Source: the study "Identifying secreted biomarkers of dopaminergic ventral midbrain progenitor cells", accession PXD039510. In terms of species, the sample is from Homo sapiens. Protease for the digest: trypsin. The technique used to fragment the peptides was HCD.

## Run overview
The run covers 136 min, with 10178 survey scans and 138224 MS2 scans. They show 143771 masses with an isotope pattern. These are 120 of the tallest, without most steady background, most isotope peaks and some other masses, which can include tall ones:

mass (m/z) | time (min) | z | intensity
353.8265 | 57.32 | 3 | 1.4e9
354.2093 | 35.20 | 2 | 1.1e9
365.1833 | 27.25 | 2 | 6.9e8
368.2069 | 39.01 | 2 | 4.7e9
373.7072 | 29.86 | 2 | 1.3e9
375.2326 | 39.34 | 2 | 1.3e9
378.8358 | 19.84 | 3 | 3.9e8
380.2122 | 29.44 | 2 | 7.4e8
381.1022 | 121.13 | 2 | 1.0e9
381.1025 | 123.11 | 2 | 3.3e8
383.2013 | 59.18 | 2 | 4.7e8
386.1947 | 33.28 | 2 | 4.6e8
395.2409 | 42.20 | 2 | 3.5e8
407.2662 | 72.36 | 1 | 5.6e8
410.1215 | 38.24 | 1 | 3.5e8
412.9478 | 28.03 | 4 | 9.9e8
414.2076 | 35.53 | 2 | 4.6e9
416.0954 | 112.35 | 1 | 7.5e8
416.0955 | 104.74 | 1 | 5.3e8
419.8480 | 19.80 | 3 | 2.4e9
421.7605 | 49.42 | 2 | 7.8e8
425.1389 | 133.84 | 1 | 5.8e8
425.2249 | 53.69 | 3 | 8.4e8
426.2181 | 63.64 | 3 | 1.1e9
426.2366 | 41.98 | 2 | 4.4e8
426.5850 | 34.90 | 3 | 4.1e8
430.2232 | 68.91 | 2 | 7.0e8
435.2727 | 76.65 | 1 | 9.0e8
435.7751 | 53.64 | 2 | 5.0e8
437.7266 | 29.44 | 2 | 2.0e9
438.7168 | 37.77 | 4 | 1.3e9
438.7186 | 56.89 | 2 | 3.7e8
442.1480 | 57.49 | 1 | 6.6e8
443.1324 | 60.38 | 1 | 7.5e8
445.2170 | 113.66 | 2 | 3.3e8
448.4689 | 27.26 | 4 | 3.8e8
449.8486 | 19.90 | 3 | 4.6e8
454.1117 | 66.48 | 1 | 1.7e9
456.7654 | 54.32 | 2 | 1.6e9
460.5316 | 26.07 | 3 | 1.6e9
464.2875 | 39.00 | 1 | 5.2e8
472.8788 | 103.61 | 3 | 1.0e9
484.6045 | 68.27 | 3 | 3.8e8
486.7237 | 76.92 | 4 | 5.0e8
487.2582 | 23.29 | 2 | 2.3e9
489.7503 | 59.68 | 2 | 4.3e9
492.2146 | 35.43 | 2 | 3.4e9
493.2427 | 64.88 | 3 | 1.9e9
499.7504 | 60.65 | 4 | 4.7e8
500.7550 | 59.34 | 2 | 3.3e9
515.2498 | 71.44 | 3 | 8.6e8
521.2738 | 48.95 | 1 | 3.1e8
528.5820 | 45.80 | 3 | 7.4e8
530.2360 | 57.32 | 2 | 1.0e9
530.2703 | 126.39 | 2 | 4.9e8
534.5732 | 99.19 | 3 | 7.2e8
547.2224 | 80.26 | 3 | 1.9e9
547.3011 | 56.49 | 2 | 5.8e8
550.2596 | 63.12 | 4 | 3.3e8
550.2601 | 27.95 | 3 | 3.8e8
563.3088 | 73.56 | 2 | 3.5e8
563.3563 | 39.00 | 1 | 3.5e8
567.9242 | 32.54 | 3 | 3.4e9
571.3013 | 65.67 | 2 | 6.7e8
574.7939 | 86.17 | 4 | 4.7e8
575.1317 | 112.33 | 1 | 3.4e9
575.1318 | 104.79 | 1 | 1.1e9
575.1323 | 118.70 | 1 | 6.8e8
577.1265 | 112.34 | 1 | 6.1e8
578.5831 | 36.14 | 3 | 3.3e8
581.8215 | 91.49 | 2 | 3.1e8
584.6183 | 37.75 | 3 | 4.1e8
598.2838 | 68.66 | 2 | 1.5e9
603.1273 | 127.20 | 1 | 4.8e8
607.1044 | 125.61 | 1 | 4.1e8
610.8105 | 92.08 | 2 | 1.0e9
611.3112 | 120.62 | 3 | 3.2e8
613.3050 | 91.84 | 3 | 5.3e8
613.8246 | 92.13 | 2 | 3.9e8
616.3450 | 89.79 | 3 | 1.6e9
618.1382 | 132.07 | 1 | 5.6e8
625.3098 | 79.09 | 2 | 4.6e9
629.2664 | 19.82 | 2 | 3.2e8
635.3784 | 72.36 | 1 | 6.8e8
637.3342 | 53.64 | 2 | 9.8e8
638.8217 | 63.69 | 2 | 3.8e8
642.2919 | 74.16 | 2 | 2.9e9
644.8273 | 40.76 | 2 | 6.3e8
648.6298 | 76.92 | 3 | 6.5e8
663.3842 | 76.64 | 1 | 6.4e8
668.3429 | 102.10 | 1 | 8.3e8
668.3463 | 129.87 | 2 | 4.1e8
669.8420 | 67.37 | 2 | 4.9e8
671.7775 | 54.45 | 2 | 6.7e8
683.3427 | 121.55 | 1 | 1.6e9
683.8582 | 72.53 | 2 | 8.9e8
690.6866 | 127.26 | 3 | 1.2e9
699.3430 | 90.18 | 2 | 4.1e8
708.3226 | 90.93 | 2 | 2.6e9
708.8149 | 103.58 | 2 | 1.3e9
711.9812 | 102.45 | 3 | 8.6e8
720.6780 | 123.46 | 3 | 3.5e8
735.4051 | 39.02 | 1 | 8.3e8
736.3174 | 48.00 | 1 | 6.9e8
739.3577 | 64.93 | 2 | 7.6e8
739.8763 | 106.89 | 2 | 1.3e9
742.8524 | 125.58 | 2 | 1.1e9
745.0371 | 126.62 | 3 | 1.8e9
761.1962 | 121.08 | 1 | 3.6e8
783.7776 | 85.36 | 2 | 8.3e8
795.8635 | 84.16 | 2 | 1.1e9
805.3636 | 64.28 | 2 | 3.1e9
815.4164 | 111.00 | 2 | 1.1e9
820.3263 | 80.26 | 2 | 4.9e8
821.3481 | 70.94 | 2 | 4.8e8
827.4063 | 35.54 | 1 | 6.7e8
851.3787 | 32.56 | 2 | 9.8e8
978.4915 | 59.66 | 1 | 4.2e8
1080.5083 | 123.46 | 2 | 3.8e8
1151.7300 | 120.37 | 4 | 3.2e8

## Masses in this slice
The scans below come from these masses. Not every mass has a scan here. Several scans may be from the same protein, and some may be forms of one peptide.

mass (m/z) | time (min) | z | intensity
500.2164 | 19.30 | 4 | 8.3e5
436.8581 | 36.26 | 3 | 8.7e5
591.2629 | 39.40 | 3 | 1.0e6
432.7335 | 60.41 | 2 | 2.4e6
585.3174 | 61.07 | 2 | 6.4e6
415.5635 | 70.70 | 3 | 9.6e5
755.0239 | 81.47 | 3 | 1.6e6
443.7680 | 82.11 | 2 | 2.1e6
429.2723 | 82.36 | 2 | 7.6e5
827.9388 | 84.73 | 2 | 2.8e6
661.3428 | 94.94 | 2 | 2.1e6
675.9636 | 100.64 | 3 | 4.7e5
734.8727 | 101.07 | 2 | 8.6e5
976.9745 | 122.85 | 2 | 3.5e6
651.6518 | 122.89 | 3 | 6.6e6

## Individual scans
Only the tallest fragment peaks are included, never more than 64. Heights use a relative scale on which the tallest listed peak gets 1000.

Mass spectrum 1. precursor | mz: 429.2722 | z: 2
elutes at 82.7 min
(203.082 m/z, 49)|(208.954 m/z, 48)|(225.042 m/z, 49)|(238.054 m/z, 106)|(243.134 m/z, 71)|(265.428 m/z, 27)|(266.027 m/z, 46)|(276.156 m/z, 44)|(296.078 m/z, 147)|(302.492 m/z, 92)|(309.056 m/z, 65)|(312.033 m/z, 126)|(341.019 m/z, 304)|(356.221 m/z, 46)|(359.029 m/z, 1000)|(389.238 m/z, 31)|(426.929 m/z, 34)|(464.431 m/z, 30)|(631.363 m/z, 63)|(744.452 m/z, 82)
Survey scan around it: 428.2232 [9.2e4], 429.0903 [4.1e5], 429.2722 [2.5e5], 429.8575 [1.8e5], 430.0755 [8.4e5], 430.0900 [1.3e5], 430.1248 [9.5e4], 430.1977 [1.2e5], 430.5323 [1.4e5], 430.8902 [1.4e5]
Potential peptides:
#1 ILELLEK - strong, 85%
Source protein: WAP, Kazal, immunoglobulin, Kunitz and NTR domain-containing protein 1 (WFIKKN1, Q96NZ8) (or a close relative)
Assignments: y2 (276.156), y3 (389.238), y5 (631.363), y6 (744.452), b3 (356.221)

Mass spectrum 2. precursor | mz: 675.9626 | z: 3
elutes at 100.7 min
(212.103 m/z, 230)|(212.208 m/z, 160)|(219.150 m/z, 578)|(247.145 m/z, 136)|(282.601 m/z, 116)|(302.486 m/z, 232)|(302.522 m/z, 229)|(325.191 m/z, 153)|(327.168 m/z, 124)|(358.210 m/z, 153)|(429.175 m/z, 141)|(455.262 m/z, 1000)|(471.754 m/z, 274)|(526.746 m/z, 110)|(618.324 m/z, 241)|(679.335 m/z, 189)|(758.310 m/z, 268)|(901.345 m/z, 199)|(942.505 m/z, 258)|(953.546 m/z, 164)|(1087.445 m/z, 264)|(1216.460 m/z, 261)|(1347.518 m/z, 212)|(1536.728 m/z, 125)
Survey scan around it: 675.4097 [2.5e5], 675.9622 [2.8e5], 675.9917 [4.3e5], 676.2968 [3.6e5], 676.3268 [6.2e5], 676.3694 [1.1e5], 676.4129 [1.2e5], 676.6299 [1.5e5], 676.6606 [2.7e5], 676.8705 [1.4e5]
Potential peptides:
#1 FVYTPAMESVC(cys)GYFHR - weak, 40%
Source protein: Metalloproteinase inhibitor 1 (TIMP1, P01033), if the peptide is right
Assignments: y6 (901.345), y8 (1087.445), y12^2+ (758.310), b2 (247.145), b6 (679.335), b11 (1347.518), a2 (219.150)

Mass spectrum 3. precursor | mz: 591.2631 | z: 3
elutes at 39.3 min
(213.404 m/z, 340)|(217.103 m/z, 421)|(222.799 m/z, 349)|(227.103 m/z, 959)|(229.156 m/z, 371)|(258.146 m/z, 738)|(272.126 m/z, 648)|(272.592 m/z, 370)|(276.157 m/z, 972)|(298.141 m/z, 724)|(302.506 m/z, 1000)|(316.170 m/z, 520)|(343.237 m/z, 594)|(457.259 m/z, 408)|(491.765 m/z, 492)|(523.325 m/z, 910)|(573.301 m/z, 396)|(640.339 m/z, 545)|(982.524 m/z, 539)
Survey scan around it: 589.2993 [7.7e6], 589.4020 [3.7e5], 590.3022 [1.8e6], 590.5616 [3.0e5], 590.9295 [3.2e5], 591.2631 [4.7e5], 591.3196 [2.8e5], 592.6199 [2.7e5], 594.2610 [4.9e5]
Potential peptides: no confident match

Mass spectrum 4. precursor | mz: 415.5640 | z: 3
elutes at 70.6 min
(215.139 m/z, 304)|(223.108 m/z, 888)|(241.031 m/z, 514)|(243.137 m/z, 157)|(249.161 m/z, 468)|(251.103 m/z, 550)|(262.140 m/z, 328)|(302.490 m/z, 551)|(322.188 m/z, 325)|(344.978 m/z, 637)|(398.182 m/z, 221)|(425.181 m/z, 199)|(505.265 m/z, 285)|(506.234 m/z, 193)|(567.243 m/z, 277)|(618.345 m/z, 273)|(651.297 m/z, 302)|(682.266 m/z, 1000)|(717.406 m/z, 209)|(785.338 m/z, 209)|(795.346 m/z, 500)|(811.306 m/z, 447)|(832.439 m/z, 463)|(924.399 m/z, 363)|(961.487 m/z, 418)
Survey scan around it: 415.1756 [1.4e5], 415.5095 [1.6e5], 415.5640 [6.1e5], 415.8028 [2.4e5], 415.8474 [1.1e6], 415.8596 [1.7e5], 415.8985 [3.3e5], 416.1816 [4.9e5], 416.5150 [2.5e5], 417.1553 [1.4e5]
Potential peptides:
#1 VALEDVLKDDK - very strong, 99%
Source protein: WAP, Kazal, immunoglobulin, Kunitz and NTR domain-containing protein 1 (WFIKKN1, Q96NZ8)
Assignments: y2 (262.140), y4 (505.265), y5 (618.345), y6 (717.406), y7 (832.439), y8 (961.487)

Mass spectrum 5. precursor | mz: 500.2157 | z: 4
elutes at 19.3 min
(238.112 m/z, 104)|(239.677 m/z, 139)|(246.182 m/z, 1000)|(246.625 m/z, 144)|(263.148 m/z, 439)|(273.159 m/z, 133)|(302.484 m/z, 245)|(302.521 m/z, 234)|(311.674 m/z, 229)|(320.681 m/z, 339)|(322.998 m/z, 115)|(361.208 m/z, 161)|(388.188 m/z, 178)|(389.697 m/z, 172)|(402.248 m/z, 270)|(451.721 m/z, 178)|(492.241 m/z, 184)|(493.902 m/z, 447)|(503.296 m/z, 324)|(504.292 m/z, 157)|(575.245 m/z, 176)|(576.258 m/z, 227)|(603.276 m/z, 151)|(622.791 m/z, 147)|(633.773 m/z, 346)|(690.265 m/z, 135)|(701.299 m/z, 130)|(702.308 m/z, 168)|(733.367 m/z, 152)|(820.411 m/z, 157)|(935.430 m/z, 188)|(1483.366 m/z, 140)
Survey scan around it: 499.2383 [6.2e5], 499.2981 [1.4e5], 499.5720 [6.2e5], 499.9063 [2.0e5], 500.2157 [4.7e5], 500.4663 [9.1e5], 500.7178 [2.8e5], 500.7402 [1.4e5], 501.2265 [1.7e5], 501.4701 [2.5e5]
Potential peptides:
#1 SGKN(deam)SQEDSEDSEDKDVK - strong, 95%
Source protein: Nuclear ubiquitous casein and cyclin-dependent kinase substrate 1 (NUCKS1, Q9H1E3)
Assignments: y2 (246.182), y3 (361.208), y6 (733.367), y7 (820.411), y8 (935.430), y10^2+ (576.258), y11^2+ (633.773), b3 (273.159), b4 (388.188), b5^2+ (238.112), b6 (603.276)

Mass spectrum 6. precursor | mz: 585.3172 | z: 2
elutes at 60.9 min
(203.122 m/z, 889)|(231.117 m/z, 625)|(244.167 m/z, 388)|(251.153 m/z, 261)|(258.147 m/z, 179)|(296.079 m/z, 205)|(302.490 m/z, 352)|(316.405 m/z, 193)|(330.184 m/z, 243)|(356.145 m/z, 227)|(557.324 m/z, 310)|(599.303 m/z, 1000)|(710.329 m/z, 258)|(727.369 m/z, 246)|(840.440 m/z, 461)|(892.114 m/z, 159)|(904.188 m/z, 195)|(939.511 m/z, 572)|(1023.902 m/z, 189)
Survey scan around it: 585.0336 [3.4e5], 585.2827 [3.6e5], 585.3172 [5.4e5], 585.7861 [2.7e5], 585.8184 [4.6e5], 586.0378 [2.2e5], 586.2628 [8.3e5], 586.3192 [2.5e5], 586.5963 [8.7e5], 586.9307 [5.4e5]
Potential peptides:
#1 MVVGQPHFVR - weak, 60%
Source protein: Myosin-IIIa (MYO3A, Q8NEV4) (or a close relative), if the peptide is right
Assignments: y7 (840.440), y8 (939.511), b2 (231.117), b3 (330.184), a2 (203.122)

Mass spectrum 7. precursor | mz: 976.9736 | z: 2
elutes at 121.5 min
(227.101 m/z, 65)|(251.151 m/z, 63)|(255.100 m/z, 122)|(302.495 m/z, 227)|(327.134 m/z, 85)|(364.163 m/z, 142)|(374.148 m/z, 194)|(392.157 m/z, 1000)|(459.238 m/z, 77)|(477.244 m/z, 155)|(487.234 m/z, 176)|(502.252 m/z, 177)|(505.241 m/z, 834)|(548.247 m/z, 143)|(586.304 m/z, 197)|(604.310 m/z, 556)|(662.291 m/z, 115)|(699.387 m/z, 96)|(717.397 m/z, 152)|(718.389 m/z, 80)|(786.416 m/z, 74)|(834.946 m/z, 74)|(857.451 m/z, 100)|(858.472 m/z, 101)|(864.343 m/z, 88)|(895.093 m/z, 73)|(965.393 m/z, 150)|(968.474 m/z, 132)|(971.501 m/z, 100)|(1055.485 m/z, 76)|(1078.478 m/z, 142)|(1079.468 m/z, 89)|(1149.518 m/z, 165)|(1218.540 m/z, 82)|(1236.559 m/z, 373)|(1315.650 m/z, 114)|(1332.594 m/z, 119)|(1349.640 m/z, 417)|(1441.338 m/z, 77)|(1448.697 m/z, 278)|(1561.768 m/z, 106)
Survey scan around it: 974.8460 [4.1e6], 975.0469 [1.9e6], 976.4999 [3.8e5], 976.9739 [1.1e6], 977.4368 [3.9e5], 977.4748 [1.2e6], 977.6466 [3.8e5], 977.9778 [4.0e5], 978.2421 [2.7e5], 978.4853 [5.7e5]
Potential peptides:
#1 MNQKPYSGGLC(cam)LQETAR - strong, 90%
Source protein: Protein FAM53C (FAM53C, Q9NYF3)
Assignments: y5 (604.310), y6 (717.397), b3 (374.148), b4 (502.252), b11 (1236.559), b12 (1349.640), y5-18 (586.304), y6-18 (699.387), y14-18 (1561.768), b11-18 (1218.540), b12-17 (1332.594), precursor-17^2+ (968.474)

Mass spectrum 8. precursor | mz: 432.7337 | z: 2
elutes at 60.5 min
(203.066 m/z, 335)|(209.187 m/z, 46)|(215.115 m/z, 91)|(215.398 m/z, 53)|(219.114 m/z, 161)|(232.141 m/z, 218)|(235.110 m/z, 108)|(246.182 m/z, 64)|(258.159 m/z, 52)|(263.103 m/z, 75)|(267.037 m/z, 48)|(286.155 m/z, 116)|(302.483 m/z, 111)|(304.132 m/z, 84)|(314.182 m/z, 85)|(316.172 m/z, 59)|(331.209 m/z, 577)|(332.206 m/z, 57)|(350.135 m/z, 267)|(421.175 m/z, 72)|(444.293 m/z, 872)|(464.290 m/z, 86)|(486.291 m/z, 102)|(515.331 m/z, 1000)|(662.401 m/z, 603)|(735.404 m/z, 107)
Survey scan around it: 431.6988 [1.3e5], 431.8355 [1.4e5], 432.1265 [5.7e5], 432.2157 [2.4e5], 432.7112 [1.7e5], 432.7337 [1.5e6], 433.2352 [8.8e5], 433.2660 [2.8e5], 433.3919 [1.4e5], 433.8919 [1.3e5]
Potential peptides:
#1 SDFAIVGR - very strong, 99%
Source protein: WAP, Kazal, immunoglobulin, Kunitz and NTR domain-containing protein 1 (WFIKKN1, Q96NZ8)
Assignments: y2 (232.141), y3 (331.209), y4 (444.293), y5 (515.331), y6 (662.401), b2 (203.066), b3 (350.135), b4 (421.175), y2-17 (215.115), y3-17 (314.182), internal FA (219.114), internal DF-28 (235.110), internal DF (263.103)

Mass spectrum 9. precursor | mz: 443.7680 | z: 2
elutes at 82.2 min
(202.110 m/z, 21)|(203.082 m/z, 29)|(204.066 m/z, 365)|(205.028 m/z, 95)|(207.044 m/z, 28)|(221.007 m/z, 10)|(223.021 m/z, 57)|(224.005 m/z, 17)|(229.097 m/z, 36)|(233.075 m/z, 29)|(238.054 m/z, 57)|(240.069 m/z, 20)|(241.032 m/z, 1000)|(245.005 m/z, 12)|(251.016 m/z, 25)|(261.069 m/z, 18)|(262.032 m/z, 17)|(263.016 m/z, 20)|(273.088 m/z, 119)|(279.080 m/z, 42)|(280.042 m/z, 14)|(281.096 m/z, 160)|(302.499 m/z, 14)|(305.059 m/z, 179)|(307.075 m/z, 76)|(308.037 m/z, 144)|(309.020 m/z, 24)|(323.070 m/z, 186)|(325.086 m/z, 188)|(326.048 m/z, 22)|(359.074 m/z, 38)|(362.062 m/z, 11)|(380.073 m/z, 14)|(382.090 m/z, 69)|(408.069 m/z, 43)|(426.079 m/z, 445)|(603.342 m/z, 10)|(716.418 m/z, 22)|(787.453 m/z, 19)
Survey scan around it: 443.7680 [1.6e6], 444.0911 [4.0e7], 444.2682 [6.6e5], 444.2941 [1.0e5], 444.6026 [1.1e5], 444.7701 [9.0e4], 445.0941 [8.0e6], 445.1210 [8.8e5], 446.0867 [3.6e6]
Potential peptides:
#1 VALEDVLK - strong, 90%
Source protein: WAP, Kazal, immunoglobulin, Kunitz and NTR domain-containing protein 1 (WFIKKN1, Q96NZ8)
Assignments: y5 (603.342), y6 (716.418), y7 (787.453)

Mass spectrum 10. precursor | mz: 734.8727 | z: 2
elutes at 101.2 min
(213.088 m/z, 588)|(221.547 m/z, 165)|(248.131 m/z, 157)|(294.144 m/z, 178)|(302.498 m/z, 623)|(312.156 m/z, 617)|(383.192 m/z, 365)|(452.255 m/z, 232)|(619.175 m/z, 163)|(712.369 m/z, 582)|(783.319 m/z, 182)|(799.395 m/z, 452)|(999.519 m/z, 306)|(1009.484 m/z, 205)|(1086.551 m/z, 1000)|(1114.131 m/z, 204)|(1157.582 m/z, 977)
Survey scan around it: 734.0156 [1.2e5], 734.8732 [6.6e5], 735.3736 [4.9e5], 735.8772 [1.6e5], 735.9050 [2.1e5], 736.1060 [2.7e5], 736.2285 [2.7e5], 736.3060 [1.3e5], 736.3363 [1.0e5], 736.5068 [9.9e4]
Potential peptides:
#1 DPVASSLSPYFGTK - very strong, 99%
Source protein: Multiple inositol polyphosphate phosphatase 1 (MINPP1, Q9UNW1)
Assignments: y4 (452.255), y6 (712.369), y7 (799.395), y9 (999.519), y10 (1086.551), y11 (1157.582), b2 (213.088), b3 (312.156), b4 (383.192), b3-18 (294.144)

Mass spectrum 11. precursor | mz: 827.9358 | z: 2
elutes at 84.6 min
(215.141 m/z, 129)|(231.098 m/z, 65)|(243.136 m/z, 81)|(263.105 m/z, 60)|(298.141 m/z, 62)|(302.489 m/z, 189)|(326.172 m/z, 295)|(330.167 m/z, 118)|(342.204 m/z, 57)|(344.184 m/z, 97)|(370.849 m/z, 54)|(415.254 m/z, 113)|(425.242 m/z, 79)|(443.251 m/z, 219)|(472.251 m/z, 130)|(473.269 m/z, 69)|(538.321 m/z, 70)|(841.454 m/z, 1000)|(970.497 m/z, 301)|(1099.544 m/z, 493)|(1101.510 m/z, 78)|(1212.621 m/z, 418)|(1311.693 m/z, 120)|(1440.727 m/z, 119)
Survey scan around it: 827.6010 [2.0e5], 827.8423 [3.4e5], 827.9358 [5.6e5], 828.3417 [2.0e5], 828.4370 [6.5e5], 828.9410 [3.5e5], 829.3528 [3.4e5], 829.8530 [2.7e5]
Potential peptides:
#1 LTEVLEEPEAAGGIAR - strong, 90%
Source protein: WAP, Kazal, immunoglobulin, Kunitz and NTR domain-containing protein 1 (WFIKKN1, Q96NZ8)
Assignments: y9 (841.454), y10 (970.497), y11 (1099.544), y12 (1212.621), y13 (1311.693), y14 (1440.727), b2 (215.141), b3 (344.184), b4 (443.251), b3-18 (326.172), b4-18 (425.242), b5-18 (538.321), a4 (415.254), internal TE (231.098), internal LE (243.136), internal PEA (298.141), internal TEV (330.167), internal EVL (342.204)

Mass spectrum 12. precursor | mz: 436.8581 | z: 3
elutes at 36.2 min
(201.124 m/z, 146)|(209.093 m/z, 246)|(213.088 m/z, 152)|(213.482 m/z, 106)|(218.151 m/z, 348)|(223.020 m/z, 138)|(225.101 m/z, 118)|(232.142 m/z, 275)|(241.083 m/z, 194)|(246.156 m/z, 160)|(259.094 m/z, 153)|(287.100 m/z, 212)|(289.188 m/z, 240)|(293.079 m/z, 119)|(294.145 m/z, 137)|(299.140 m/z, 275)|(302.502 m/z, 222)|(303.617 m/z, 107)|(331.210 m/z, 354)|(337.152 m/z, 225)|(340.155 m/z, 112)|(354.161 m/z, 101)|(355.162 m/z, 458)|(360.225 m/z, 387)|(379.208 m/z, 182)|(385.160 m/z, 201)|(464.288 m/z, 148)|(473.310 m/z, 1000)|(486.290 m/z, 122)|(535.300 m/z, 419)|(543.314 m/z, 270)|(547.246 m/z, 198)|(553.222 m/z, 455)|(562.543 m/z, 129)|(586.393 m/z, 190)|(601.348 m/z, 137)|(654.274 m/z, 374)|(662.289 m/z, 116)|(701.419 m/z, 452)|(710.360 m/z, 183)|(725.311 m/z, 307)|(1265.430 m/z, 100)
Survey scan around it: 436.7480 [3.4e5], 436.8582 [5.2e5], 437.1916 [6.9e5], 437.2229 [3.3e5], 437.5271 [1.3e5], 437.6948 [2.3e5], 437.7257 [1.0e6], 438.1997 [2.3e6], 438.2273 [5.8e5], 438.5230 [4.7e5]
Potential peptides:
#1 EPEEVATC(cys)VGR - strong, 90%
Source protein: Cell surface glycoprotein MUC18 (MCAM, P43121)
Assignments: y2 (232.142), y3 (331.210), y4 (553.222), y5 (654.274), y6 (725.311), b2-18 (209.093)

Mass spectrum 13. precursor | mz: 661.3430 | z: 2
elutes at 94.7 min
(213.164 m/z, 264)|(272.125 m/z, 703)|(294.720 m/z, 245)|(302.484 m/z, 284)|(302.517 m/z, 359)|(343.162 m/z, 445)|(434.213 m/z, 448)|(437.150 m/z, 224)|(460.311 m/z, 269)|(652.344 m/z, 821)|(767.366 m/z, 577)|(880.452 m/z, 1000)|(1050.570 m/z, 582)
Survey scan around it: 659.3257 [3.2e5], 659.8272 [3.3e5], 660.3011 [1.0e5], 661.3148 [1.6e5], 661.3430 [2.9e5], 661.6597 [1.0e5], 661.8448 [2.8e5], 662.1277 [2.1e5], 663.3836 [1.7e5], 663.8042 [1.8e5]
Potential peptides:
#1 DGVAVLDAGSYVR - strong, 90%
Source protein: WAP, Kazal, immunoglobulin, Kunitz and NTR domain-containing protein 1 (WFIKKN1, Q96NZ8)
Assignments: y6 (652.344), y7 (767.366), y8 (880.452), y10 (1050.570), b3 (272.125), b4 (343.162)

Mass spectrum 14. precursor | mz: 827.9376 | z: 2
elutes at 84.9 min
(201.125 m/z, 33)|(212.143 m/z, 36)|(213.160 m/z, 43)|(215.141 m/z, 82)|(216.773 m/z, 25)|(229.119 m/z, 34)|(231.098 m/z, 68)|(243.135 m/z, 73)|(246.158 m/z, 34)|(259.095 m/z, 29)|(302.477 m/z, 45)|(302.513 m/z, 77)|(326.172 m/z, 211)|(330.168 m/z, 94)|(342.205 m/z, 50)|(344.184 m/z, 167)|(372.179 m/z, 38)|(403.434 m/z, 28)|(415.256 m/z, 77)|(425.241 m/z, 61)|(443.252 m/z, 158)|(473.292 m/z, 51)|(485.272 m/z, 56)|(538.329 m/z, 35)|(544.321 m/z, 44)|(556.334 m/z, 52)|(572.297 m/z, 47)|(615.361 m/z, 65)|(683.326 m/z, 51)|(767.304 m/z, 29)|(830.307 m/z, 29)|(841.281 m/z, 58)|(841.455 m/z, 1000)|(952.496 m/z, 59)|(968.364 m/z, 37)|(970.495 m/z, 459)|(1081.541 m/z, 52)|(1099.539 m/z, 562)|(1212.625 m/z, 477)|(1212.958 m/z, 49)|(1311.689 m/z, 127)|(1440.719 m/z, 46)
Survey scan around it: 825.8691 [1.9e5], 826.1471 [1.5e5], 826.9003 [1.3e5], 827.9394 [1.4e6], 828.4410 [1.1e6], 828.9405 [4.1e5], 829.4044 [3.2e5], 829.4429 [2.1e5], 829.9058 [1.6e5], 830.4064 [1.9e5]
Same precursor as scan 11 and at about the same time. Recurring here: that scan's b3, b4, y9, y10, y11, y12, y13 and y14.
Potential peptides:
#1 LTEVLEEPEAAGGIAR - very strong, 99%
Source protein: WAP, Kazal, immunoglobulin, Kunitz and NTR domain-containing protein 1 (WFIKKN1, Q96NZ8)
Assignments: y2 (246.158), y5 (473.292), y6 (544.321), y7 (615.361), y9 (841.455), y10 (970.495), y11 (1099.539), y12 (1212.625), y13 (1311.689), y14 (1440.719), b2 (215.141), b3 (344.184), b4 (443.252), b5 (556.334), y10-18 (952.496), y11-18 (1081.541), b3-18 (326.172), b4-18 (425.241), b5-18 (538.329), a4 (415.256), internal EV-28 (201.125), internal VL (213.160), internal EV (229.119), internal TE (231.098), internal LE (243.135), internal EE (259.095), internal TEV (330.168), internal EVL (342.205), internal LEE (372.179)

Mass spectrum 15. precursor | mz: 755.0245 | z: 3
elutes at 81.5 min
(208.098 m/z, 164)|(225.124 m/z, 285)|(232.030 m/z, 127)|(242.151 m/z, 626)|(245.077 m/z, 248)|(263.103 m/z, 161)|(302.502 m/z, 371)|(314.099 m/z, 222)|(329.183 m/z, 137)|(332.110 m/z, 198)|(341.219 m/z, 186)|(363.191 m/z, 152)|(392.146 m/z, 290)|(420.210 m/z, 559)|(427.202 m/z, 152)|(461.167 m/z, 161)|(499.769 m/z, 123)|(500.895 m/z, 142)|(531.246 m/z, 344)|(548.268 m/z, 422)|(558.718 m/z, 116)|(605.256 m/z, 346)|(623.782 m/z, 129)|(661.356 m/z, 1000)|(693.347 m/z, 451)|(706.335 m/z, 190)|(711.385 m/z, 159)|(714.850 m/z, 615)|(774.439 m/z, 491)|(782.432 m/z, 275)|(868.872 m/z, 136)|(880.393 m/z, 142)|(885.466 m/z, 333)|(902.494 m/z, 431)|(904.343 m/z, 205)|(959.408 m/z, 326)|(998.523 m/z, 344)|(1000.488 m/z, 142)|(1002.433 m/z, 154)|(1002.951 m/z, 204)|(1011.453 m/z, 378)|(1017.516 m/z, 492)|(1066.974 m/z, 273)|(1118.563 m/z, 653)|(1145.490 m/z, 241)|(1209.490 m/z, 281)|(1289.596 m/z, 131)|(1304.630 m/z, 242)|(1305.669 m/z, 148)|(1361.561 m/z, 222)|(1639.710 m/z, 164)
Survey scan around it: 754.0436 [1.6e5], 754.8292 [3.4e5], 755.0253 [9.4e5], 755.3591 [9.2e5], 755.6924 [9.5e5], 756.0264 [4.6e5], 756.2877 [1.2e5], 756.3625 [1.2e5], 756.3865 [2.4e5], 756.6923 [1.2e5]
Potential peptides:
#1 LQSGTHC(cys)LWTDQLLQGSEK - strong, 85%
Source protein: Metalloproteinase inhibitor 1 (TIMP1, P01033)
Assignments: y3 (363.191), y4 (420.210), y5 (548.268), y6 (661.356), y7 (774.439), y8 (902.494), y9 (1017.516), y10 (1118.563), y17^2+ (1011.453), b2 (242.151), b3 (329.183), b8 (959.408), b9 (1145.490), b11 (1361.561), y5-17 (531.246), y8-17 (885.466), y9-17 (1000.488), y14-17^2+ (880.393), y17-17^2+ (1002.951), y18-17^2+ (1066.974), b2-17 (225.124)

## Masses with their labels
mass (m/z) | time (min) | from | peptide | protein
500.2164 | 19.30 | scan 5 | SGKN(deam)SQEDSEDSEDKDVK | NUCKS1
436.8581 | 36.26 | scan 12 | EPEEVATC(cys)VGR | MCAM
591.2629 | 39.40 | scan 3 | unassigned | -
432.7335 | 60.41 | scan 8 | SDFAIVGR | WFIKKN1
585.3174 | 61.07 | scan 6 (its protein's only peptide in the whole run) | MVVGQPHFVR (uncertain) | MYO3A (or a close relative), if the peptide is right (rests on one peptide)
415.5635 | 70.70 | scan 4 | VALEDVLKDDK | WFIKKN1
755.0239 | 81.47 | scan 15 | LQSGTHC(cys)LWTDQLLQGSEK | TIMP1
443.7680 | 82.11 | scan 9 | VALEDVLK | WFIKKN1
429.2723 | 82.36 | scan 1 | ILELLEK | WFIKKN1 (or a close relative)
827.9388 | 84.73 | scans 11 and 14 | LTEVLEEPEAAGGIAR | WFIKKN1
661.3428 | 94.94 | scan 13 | DGVAVLDAGSYVR | WFIKKN1
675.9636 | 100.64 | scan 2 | FVYTPAMESVC(cys)GYFHR (only a guess) | TIMP1, if the peptide is right
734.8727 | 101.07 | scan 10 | DPVASSLSPYFGTK | MINPP1
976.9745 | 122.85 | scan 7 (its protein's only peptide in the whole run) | MNQKPYSGGLC(cam)LQETAR | FAM53C (rests on one peptide)
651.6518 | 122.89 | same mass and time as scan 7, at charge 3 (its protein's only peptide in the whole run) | MNQKPYSGGLC(cam)LQETAR | FAM53C (rests on one peptide)

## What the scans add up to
- Scans 1, 4, 8, 9, 11, 13 and 14: 6 peptides of WAP, Kazal, immunoglobulin, Kunitz and NTR domain-containing protein 1 (WFIKKN1, Q96NZ8). These scans cover residues 433-467, 509-521 and 531-537 of its 548 residues. 1 of the peptides could also come from a close relative.